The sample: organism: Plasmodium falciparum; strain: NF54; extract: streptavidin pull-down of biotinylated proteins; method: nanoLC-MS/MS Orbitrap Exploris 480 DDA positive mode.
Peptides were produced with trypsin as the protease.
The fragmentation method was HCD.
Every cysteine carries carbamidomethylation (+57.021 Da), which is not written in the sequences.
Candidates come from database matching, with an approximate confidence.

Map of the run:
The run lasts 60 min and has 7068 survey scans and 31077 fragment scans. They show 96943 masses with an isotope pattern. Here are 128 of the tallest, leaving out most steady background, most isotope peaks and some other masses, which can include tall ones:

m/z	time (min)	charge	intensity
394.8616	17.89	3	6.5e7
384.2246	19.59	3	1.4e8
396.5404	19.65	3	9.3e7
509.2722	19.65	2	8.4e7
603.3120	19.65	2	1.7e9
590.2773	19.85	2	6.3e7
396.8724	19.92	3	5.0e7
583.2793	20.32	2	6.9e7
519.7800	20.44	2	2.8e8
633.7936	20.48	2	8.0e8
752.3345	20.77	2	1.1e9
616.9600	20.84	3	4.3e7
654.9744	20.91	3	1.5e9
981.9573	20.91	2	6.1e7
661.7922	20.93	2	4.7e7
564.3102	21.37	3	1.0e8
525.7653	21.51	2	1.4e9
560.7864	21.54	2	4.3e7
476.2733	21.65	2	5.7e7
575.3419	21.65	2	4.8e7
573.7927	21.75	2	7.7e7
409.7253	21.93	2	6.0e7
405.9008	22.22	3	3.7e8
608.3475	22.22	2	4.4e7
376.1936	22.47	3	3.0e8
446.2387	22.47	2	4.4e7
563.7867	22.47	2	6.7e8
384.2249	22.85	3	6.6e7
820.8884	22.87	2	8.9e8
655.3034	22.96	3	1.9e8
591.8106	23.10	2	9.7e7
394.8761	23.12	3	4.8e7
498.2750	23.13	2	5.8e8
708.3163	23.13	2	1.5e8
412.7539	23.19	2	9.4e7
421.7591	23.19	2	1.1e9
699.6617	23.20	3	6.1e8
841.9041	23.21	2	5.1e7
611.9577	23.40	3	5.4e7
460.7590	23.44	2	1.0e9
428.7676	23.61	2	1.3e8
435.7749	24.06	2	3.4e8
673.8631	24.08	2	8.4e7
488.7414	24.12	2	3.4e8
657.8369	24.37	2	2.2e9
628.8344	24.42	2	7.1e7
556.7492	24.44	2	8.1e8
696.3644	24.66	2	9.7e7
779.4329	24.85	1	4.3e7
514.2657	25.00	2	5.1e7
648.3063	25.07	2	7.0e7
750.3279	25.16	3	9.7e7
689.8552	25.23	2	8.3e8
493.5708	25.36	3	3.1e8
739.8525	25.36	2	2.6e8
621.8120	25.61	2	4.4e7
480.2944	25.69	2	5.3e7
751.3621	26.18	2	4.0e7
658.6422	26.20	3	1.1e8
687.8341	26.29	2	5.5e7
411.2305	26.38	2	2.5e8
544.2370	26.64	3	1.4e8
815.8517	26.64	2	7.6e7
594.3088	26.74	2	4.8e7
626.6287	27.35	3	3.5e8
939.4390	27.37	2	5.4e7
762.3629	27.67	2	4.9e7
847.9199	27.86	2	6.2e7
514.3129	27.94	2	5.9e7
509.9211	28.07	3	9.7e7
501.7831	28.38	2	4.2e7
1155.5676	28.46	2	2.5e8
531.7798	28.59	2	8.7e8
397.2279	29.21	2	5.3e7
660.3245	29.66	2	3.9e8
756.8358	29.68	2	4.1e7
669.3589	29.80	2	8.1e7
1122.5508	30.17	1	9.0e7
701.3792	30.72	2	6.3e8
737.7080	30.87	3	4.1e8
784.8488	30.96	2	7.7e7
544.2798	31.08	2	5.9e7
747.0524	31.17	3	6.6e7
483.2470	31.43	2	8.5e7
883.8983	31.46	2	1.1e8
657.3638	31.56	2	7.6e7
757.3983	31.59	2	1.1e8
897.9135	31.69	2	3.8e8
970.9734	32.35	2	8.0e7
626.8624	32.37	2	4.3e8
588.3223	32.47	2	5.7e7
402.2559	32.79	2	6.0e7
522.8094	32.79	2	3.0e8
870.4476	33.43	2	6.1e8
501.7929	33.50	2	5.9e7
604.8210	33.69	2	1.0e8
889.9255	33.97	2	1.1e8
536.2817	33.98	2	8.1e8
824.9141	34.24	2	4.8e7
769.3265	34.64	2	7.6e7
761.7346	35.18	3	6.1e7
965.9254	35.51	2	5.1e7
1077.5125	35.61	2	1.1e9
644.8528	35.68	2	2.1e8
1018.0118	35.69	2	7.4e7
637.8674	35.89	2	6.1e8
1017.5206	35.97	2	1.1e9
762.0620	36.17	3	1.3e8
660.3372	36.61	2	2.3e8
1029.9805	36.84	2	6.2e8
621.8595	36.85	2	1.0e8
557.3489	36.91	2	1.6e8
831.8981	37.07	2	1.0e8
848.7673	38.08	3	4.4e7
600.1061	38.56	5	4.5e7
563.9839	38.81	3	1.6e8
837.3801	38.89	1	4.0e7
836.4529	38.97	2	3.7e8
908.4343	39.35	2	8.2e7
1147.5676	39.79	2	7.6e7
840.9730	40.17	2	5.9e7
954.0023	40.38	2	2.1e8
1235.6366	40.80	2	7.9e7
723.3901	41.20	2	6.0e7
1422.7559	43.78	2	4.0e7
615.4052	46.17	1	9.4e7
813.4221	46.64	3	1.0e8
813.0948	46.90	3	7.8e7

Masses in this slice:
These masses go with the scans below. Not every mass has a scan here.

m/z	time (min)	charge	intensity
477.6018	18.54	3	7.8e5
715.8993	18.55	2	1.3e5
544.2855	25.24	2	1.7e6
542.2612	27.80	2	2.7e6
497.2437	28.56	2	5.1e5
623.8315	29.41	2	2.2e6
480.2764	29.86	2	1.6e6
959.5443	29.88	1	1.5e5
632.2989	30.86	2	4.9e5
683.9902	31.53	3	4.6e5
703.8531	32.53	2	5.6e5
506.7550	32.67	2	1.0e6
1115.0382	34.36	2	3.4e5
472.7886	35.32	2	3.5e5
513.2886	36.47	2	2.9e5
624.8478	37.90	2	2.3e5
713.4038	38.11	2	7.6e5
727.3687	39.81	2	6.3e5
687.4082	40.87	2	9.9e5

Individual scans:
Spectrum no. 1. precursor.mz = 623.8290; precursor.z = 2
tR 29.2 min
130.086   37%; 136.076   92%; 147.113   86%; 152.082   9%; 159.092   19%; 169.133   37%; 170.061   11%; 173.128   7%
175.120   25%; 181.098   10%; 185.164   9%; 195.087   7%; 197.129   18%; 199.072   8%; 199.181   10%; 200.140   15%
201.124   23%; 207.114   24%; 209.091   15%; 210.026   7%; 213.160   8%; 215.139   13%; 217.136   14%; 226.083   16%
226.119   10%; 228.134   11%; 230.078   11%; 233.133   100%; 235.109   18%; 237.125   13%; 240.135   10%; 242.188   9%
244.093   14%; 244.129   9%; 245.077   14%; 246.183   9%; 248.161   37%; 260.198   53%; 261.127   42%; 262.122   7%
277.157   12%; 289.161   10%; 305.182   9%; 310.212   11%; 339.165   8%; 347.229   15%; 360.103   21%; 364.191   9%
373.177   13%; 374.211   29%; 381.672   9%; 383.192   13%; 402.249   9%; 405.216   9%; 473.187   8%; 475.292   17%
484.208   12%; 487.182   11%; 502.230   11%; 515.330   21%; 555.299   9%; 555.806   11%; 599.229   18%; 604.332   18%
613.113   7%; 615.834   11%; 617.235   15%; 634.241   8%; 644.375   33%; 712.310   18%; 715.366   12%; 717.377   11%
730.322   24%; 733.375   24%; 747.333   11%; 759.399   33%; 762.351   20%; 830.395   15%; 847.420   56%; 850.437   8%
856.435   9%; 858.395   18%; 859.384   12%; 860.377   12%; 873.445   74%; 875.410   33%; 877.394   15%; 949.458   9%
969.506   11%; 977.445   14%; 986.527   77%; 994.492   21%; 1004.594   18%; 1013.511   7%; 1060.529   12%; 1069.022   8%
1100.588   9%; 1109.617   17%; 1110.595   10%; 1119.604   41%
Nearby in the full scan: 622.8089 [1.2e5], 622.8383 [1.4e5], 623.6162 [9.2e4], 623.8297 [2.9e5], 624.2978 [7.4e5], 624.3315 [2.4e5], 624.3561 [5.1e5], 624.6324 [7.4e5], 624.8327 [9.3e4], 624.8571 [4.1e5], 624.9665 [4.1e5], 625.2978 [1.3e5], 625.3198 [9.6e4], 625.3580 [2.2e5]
Call: M[+15.9949]LLNDEINLR
Confidence: secure
Fragment matches:
233.133  a2
986.527  y8
873.445  y7
261.127  b2
759.399  y6
644.375  y5
374.211  b3
175.120  y1
515.330  y4
197.129  b2-CH4SO
310.212  b3-CH4SO
969.506  y8-NH3
402.249  y3
Probably co-isolated: EKDEDLFFNEENITK/3 at m/z 624.30, with y1 147.113, y2 248.161, y5 604.332, b6 730.322, y6 733.375, y7 847.420, b7 877.394

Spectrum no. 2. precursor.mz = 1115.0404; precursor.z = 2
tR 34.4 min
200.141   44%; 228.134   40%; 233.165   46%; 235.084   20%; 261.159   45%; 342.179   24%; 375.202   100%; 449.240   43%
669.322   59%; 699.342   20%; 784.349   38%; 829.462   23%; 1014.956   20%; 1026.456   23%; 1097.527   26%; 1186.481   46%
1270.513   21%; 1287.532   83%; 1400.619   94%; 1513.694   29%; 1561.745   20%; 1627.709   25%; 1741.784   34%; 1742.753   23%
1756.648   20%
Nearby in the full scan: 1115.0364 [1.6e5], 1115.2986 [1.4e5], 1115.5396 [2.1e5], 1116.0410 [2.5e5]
Call: FININNIITCNQN[+0.9840]GYSTNK
Confidence: secure
Fragment matches:
375.202  b3
1400.619  y12
1287.532  y11
669.322  y6
233.165  a2
1186.481  y10
261.159  b2
200.141  internal-IN-CO
449.240  y4
228.134  internal-IN
784.349  y7
1741.784  y15
1513.694  y13
342.179  internal-NIN
1026.456  y9
829.462  b7
1270.513  y11-NH3
699.342  b6-NH3

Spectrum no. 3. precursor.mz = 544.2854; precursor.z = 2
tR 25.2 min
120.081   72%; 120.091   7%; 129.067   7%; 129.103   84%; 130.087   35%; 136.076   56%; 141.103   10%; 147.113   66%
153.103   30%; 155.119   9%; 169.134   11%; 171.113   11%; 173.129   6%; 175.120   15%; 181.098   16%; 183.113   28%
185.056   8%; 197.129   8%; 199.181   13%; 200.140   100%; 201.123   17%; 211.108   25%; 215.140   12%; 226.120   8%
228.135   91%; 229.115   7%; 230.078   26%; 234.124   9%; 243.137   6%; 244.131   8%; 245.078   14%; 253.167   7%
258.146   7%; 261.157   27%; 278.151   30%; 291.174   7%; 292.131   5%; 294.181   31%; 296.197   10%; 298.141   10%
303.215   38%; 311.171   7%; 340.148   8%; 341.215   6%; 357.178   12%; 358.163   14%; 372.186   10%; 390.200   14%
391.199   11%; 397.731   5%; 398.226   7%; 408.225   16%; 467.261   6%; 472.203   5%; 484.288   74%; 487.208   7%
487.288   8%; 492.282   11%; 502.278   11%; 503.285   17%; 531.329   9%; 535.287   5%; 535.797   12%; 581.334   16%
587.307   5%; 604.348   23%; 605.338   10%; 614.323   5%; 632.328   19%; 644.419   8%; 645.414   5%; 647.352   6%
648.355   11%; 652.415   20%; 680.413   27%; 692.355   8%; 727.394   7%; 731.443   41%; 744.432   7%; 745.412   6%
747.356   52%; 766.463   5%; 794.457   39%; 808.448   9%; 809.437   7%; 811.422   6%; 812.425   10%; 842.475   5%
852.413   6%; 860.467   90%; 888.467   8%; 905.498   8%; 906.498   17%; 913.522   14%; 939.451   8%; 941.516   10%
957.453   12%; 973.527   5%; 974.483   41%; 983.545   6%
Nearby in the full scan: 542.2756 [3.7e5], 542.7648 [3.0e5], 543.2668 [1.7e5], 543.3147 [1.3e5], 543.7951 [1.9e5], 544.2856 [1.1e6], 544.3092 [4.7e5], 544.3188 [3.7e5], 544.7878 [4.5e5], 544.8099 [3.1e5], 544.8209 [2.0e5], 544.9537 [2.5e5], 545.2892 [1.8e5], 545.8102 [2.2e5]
Call: INIDELENK
Confidence: secure
Fragment matches:
200.140  a2
228.135  b2
129.103  y1-H2O
147.113  y1
747.356  y6
974.483  y8
130.087  y1-NH3
261.157  y2
211.108  b2-NH3
632.328  y5
503.285  y4
390.200  y3
358.163  internal-IDE
357.178  internal-LEN
957.453  y8-NH3
372.186  y3-H2O
244.131  y2-NH3
487.208  internal-DELE
243.137  y4-H2O++
614.323  y5-H2O
535.287  precursor-H2O++
472.203  internal-NIDE
Probably co-isolated: LRVDPVNFK/2 at m/z 544.32, with y2 294.181, y3 408.225, b4 484.288, y5 604.348, b6 680.413, b7 794.457

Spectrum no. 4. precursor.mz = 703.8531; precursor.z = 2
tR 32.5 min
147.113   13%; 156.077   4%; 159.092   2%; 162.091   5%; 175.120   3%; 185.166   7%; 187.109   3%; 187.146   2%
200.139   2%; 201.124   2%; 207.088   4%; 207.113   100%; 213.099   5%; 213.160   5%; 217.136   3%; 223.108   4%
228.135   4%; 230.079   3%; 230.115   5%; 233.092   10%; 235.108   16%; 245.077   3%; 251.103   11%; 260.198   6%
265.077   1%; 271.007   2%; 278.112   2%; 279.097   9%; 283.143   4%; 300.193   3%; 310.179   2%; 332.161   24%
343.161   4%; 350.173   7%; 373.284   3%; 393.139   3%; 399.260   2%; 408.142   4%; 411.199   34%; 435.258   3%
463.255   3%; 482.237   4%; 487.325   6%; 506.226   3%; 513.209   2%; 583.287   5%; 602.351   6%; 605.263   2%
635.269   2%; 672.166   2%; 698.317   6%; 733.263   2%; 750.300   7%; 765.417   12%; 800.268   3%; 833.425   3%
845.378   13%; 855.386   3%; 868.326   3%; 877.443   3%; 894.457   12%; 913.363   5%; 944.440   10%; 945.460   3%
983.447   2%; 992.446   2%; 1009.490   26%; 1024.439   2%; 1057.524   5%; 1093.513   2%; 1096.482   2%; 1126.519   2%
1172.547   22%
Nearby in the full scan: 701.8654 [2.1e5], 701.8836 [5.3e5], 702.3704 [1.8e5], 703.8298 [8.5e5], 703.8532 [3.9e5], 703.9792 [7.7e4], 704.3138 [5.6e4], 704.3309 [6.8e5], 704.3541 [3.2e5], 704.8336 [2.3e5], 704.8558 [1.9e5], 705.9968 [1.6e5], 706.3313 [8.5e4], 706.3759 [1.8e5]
Call: YSVIVFDTAPTGH
Confidence: secure
Fragment matches:
411.199  y4
332.161  b3-H2O
845.378  y8
251.103  b2
233.092  b2-H2O
944.440  y9
350.173  b3
698.317  y7
1057.524  y10
213.099  y2
583.287  y6
156.077  y1
482.237  y5
283.143  y6-H2O++
223.108  a2
300.193  internal-SVI
463.255  b4
435.258  a4
399.260  internal-SVIV

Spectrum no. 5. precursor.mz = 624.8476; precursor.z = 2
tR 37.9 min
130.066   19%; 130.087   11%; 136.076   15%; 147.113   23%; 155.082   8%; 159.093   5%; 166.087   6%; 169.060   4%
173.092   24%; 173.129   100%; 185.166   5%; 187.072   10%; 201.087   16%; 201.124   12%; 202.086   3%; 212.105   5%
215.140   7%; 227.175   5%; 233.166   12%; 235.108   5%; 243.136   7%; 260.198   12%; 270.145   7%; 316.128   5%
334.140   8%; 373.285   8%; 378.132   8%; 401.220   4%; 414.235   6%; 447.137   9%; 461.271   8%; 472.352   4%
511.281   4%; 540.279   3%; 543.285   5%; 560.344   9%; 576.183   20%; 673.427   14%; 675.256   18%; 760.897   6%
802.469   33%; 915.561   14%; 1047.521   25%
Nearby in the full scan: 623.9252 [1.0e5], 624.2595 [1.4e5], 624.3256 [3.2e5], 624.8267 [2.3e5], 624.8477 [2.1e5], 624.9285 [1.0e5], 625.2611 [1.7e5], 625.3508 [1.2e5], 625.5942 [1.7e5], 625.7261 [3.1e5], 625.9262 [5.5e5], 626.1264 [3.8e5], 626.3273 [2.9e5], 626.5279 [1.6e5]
Call: EGFIELVNSIK
Confidence: secure
Fragment matches:
802.469  y7
147.113  y1
673.427  y6
915.561  y8
260.198  y2
130.087  y1-NH3
187.072  b2
560.344  y5
461.271  y4
334.140  b3
414.235  internal-LVNS
316.128  b3-H2O
169.060  b2-H2O

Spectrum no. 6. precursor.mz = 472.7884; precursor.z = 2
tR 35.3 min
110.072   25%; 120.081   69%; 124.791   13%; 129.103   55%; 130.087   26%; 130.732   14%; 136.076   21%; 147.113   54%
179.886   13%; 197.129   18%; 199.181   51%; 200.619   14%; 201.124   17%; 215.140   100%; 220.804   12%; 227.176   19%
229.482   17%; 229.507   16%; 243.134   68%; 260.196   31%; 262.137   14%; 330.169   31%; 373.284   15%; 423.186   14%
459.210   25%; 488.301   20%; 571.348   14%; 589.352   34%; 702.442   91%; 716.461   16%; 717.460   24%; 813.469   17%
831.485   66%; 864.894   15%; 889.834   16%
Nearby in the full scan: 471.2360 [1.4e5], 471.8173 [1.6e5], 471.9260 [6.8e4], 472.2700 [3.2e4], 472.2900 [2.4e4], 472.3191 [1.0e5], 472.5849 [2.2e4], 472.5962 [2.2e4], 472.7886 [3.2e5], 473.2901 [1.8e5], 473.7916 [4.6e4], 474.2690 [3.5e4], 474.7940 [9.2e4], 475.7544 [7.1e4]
Call: IELTDILK
Confidence: secure
Fragment matches:
215.140  a2
702.442  y6
243.134  b2
831.485  y7
129.103  y1-H2O
147.113  y1
199.181  internal-IL-CO
589.352  y5
260.196  y2
330.169  internal-LTD
130.087  y1-NH3
459.210  internal-ELTD
488.301  y4
227.176  internal-IL
813.469  y7-H2O
373.284  y3
571.348  y5-H2O

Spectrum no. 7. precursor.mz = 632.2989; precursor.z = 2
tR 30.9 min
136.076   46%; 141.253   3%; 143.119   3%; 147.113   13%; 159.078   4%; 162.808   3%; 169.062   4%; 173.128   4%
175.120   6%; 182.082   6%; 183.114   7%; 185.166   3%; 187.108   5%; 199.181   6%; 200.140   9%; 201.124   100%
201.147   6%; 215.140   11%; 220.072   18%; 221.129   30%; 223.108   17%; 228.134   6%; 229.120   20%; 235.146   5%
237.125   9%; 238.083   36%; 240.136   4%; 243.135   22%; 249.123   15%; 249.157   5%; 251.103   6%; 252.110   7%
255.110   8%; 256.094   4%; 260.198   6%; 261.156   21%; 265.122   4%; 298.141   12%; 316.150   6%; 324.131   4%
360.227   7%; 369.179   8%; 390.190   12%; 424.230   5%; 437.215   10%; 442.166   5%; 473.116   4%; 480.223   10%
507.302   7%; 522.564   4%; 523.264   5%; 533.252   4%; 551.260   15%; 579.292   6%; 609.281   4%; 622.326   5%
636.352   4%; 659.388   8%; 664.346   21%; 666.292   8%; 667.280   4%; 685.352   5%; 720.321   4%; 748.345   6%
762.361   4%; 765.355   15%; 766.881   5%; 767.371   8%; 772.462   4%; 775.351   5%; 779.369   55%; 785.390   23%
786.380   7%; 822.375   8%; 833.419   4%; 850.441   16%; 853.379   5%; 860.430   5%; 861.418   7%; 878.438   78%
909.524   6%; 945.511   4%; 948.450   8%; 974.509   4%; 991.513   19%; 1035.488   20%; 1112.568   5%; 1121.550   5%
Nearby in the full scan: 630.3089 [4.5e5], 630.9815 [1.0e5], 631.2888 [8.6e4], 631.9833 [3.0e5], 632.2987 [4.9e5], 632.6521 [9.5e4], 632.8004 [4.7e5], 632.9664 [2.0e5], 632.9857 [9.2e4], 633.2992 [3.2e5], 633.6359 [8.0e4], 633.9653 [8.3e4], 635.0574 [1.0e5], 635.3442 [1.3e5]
Call: DLSYYDFVNK
Confidence: secure
Fragment matches:
201.124  a2
136.076  imm Y
785.390  y6
261.156  y2
1035.488  y8
229.120  b2
147.113  y1
298.141  b3-H2O
767.371  y6-H2O
948.450  y7
507.302  y4
360.227  y3
316.150  b3
622.326  y5
442.166  internal-YYD

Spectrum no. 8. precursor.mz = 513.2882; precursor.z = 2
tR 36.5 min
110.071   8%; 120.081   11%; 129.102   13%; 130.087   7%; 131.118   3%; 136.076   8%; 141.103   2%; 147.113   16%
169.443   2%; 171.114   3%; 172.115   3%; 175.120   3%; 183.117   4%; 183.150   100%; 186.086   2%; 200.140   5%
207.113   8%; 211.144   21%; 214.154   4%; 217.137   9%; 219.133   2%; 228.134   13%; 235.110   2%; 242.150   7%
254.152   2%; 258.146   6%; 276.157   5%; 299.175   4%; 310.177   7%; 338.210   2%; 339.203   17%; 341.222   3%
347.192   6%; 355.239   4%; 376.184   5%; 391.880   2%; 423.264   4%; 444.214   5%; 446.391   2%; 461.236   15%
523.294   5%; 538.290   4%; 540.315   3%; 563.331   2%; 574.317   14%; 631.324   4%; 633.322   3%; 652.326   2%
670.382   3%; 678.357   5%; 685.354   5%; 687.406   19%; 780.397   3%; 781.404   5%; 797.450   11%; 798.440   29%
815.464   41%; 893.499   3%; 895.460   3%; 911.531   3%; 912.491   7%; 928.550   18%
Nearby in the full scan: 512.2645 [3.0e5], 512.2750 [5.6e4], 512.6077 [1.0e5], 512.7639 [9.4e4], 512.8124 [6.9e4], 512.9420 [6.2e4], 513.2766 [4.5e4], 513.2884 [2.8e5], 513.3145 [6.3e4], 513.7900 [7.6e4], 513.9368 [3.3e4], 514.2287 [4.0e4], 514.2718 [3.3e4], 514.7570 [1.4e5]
Call: INIFDIYK
Confidence: probable
Alternative assignments: LNIFDIYK, outside chance
Fragment matches under the best match:
798.440  y6
147.113  y1
129.102  y1-H2O
228.134  b2
120.081  imm F
136.076  imm Y
130.087  y1-NH3
912.491  y7
310.177  y2
200.140  a2
781.404  y6-NH3
685.354  y5
538.290  y4
423.264  y3
895.460  y7-NH3
341.222  b3

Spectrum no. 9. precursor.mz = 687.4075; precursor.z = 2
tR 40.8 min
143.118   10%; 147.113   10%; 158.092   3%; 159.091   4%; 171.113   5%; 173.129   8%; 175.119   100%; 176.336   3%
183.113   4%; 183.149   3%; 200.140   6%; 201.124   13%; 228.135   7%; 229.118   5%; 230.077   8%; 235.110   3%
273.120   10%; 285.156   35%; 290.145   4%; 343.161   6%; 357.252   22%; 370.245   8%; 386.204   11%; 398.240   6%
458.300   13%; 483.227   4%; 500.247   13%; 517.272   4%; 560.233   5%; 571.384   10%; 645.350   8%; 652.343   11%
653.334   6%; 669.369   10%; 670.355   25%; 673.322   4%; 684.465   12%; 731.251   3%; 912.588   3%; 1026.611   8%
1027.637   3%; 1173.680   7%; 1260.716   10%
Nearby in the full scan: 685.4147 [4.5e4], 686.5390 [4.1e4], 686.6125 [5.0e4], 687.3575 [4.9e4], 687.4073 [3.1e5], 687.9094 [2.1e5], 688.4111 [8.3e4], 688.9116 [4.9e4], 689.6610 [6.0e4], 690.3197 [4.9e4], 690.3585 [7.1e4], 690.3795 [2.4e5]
Call: ISFDNLIITPIK
Confidence: secure
Fragment matches:
357.252  y3
458.300  y4
201.124  b2
684.465  y6
571.384  y5
147.113  y1
1260.716  y11
1026.611  y9
173.129  a2
1173.680  y10
343.161  internal-DNL
560.233  b5-NH3
183.113  b2-H2O
673.322  b6-NH3

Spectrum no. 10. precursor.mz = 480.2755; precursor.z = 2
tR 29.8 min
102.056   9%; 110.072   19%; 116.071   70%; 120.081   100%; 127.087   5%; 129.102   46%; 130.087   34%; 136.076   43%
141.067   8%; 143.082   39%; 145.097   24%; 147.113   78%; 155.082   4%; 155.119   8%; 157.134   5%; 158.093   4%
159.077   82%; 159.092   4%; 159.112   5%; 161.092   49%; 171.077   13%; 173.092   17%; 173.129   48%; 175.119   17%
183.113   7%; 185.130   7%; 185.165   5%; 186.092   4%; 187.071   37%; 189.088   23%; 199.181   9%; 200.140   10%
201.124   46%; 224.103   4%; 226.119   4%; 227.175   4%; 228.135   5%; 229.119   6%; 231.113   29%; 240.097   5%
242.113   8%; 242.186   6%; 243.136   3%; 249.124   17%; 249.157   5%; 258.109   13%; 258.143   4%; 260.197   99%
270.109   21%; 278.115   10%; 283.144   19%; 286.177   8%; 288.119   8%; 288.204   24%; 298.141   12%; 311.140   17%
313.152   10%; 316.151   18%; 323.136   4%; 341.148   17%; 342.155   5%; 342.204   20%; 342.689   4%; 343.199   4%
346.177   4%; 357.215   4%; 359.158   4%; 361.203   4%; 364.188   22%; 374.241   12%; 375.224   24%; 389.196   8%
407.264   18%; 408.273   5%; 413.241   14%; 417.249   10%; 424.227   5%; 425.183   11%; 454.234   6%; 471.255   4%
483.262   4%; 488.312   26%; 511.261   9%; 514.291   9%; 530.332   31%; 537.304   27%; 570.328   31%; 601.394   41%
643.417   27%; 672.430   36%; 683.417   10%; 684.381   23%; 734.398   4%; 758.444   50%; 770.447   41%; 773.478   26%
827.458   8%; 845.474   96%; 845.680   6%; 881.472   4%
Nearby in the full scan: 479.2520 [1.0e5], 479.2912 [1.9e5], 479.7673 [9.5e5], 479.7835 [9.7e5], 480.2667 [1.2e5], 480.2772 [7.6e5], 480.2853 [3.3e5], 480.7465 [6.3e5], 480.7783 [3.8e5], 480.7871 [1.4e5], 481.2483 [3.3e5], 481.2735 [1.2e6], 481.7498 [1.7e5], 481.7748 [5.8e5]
Call: DATALIDIK
Confidence: secure
Fragment matches:
260.197  y2
159.077  a2
147.113  y1
129.102  y1-H2O
601.394  y5
187.071  b2
672.430  y6
130.087  y1-NH3
773.478  y7
488.312  y4
375.224  y3
270.109  b3-H2O
342.204  internal-LID
341.148  b4-H2O
413.241  internal-ALID
286.177  internal-TAL
288.119  b3
242.186  y2-H2O
454.234  b5-H2O
357.215  y3-H2O
359.158  b4
Probably co-isolated: ISDIIELR/2 at m/z 479.78, with y1 175.119, b2 201.124, y2 288.204, b3 316.151, y3 417.249, y4 530.332, y5 643.417, y6 758.444, y7 845.474

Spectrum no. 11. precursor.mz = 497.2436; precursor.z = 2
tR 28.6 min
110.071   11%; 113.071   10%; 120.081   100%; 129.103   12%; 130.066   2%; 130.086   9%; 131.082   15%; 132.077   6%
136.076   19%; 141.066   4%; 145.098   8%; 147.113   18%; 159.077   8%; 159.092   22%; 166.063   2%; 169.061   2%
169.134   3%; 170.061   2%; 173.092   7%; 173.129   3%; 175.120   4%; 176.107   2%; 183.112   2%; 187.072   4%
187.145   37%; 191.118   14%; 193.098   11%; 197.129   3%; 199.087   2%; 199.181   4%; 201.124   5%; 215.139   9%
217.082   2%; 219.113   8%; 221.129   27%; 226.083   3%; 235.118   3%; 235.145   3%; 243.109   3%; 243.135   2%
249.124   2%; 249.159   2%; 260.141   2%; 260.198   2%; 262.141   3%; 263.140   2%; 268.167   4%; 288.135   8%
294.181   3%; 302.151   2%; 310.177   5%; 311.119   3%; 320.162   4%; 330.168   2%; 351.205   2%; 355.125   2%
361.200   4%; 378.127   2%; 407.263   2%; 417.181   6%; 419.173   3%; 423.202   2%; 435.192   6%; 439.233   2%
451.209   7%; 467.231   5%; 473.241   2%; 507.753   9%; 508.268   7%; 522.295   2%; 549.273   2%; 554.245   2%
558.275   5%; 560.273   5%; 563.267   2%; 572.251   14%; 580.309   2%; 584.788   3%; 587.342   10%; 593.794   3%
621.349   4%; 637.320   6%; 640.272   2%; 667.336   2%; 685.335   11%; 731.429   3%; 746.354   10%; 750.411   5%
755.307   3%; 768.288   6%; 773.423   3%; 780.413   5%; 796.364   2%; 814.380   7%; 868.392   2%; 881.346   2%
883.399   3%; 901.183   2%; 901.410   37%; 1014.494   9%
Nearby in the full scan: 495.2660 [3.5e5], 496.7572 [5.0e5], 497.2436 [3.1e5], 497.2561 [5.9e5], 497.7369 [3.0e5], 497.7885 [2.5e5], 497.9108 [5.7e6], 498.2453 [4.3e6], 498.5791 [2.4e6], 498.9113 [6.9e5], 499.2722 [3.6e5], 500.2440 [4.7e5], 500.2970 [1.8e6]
Call: EGGEIFWR
Confidence: favoured
Fragment matches:
120.081  imm F
159.092  imm W
159.077  a2
508.268  y3
187.072  b2
175.120  y1
361.200  y2
621.349  y4
226.083  b3-H2O
355.125  b4-H2O
169.061  b2-H2O

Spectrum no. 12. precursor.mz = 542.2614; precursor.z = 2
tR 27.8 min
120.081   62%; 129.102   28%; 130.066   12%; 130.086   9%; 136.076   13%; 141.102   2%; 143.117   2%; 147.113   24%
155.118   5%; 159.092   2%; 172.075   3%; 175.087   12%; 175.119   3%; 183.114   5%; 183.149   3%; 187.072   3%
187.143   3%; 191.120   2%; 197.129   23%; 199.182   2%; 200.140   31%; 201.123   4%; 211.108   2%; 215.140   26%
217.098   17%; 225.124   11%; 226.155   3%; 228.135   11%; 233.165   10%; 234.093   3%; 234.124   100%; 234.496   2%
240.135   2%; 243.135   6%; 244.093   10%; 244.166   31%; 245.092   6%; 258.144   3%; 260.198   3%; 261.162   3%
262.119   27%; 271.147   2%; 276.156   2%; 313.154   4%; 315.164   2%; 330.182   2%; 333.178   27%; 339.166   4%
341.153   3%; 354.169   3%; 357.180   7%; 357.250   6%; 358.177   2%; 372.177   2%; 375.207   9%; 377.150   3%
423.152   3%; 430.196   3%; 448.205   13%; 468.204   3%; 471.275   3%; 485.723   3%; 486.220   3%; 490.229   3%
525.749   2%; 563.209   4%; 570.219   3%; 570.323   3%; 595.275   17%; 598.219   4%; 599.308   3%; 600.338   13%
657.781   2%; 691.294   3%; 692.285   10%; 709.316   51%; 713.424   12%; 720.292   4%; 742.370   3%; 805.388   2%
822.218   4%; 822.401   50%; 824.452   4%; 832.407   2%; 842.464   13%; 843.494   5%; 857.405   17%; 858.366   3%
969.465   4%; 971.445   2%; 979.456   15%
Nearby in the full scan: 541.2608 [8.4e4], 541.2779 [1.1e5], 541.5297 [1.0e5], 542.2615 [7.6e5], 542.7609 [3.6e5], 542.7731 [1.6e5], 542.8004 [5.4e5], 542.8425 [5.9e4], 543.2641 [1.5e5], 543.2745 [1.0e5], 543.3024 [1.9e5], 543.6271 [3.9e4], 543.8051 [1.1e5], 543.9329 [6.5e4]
Call: NFINFDGEK
Confidence: secure
Fragment matches:
234.124  a2
120.081  imm F
709.316  y6
822.401  y7
200.140  internal-IN-CO
129.102  y1-H2O
262.119  b2
333.178  y3
147.113  y1
595.275  y5
448.205  y4
228.135  internal-IN
233.165  internal-FI-CO
692.285  y6-NH3
375.207  b3
130.086  y1-NH3
245.092  b2-NH3
969.465  y8
187.072  internal-GE
430.196  y4-H2O
490.229  internal-INFD
261.162  internal-FI
258.144  y2-H2O
315.164  y3-H2O
276.156  y2
358.177  b3-NH3

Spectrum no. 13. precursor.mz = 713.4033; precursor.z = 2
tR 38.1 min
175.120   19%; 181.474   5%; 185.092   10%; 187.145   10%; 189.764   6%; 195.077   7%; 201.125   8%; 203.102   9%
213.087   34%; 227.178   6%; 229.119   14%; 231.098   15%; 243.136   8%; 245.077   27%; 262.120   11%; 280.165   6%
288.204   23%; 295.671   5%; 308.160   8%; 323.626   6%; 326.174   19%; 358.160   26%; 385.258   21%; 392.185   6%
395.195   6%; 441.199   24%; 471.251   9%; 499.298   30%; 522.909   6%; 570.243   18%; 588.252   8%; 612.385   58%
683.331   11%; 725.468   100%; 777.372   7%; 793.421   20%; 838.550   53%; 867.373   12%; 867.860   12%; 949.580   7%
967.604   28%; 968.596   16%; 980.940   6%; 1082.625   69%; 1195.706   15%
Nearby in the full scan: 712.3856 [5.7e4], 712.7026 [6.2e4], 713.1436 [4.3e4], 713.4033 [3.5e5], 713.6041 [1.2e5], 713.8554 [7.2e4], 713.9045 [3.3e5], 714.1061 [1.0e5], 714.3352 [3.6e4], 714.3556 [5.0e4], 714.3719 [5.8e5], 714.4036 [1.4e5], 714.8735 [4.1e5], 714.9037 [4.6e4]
Call: ETIDEIIINPLR
Confidence: secure
Fragment matches:
725.468  y6
1082.625  y9
612.385  y5
838.550  y7
213.087  b2-H2O
499.298  y4
967.604  y8
245.077  internal-DE
358.160  internal-IDE
441.199  b4-H2O
288.204  y2
385.258  y3
326.174  b3-H2O
175.120  y1
570.243  b5-H2O
1195.706  y10
231.098  b2
229.119  internal-ID
683.331  b6-H2O
203.102  a2
588.252  b5
243.136  internal-EI
201.125  internal-ID-CO
949.580  y8-H2O
227.178  internal-II

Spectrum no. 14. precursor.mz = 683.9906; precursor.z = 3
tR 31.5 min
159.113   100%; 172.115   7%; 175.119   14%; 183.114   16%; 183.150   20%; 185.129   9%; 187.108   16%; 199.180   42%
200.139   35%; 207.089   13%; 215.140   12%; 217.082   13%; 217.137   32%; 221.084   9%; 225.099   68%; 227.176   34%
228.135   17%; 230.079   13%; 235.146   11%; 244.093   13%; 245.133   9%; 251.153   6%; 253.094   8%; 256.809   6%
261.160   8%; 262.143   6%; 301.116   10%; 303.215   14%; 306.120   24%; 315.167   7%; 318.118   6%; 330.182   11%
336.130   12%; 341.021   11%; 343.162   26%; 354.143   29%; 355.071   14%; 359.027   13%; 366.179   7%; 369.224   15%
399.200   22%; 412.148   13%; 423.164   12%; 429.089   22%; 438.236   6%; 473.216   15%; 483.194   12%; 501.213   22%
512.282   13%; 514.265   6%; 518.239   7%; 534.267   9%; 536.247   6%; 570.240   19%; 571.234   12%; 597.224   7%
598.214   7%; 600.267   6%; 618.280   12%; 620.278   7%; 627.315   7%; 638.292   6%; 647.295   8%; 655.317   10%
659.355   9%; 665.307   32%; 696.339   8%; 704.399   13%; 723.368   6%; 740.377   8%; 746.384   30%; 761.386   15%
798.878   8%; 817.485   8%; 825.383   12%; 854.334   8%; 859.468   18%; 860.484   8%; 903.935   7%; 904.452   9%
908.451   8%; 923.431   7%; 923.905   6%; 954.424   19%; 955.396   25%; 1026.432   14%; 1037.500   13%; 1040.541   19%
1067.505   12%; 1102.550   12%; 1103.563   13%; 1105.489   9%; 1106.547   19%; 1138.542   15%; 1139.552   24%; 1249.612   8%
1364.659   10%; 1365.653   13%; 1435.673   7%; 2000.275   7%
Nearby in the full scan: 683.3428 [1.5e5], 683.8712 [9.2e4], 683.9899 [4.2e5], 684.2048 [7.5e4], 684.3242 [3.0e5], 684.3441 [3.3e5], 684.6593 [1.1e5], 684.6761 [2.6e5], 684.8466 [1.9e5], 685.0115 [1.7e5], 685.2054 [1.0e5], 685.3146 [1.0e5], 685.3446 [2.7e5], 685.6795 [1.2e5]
Call: SVQGDQADFNELSFLHDK
Confidence: secure
Fragment matches:
159.113  a2
746.384  y6
399.200  y3
859.468  y7
187.108  b2
1103.563  y9 M+1
1365.653  y11 M+1
512.282  y4
1102.550  y9
330.182  y5++
1364.659  y11
659.355  y5
1249.612  y10
1435.673  y12
923.431  y16-H2O++
315.167  b3
923.905  y16-NH3++
262.143  y2

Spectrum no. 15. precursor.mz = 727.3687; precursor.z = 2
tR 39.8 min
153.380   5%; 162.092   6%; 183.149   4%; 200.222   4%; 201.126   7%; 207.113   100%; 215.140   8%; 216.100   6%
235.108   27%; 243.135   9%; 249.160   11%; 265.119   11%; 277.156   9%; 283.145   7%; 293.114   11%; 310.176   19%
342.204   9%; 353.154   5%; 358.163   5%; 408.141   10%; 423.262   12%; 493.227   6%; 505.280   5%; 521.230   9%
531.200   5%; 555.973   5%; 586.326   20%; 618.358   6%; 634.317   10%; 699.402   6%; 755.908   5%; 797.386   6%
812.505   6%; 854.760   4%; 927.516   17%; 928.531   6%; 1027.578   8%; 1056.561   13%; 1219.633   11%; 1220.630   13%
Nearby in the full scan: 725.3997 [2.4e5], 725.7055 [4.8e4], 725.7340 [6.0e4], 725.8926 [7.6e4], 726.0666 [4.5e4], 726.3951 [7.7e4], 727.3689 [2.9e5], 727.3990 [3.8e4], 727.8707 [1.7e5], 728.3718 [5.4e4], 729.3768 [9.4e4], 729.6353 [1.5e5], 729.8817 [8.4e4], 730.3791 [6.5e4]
Call: SFYEDLIYLYK
Confidence: secure
Fragment matches:
207.113  a2
235.108  b2
586.326  y4
310.176  y2
927.516  y7
1056.561  y8
1220.630  y9 M+1
423.262  y3
1219.633  y9
249.160  internal-IY-CO
293.114  internal-YE
265.119  internal-YE-CO
408.141  internal-YED
277.156  internal-IY
342.204  internal-DLI
812.505  y6
699.402  y5
358.163  internal-EDL

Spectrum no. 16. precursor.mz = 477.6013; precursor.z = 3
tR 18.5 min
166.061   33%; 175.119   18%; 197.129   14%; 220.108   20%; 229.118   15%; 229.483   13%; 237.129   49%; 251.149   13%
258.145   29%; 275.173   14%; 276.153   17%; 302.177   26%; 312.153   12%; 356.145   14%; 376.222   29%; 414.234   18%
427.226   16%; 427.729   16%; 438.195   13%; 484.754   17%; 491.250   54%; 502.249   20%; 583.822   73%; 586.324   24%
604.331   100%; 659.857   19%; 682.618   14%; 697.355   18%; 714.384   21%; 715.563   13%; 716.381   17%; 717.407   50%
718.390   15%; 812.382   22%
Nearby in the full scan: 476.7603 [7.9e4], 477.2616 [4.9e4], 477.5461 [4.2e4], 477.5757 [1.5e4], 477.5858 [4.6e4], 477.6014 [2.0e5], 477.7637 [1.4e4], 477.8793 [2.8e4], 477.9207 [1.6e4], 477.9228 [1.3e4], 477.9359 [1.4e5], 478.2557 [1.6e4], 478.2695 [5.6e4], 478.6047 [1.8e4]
Call: IKDTQQIIDTQK
Confidence: secure
Fragment matches:
604.331  y5
491.250  y4
258.145  y2-NH3
376.222  y3
586.324  b5
714.384  b6
414.234  b7++
697.355  b6-NH3
229.118  internal-ID
275.173  y2

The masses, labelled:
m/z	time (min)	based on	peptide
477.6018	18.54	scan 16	IKDTQQIIDTQK
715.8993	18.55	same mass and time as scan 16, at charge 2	IKDTQQIIDTQK
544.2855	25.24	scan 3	INIDELENK
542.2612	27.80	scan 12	NFINFDGEK
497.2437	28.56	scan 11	EGGEIFWR (uncertain)
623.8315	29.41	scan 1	M[+15.9949]LLNDEINLR
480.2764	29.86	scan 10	DATALIDIK
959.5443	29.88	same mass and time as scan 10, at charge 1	DATALIDIK
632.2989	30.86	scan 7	DLSYYDFVNK
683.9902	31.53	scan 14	SVQGDQADFNELSFLHDK
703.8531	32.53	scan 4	YSVIVFDTAPTGH
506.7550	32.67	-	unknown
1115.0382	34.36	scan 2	FININNIITCNQN[+0.9840]GYSTNK
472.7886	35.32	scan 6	IELTDILK
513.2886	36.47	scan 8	INIFDIYK
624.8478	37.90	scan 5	EGFIELVNSIK
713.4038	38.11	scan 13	ETIDEIIINPLR
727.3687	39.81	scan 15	SFYEDLIYLYK
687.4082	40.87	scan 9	ISFDNLIITPIK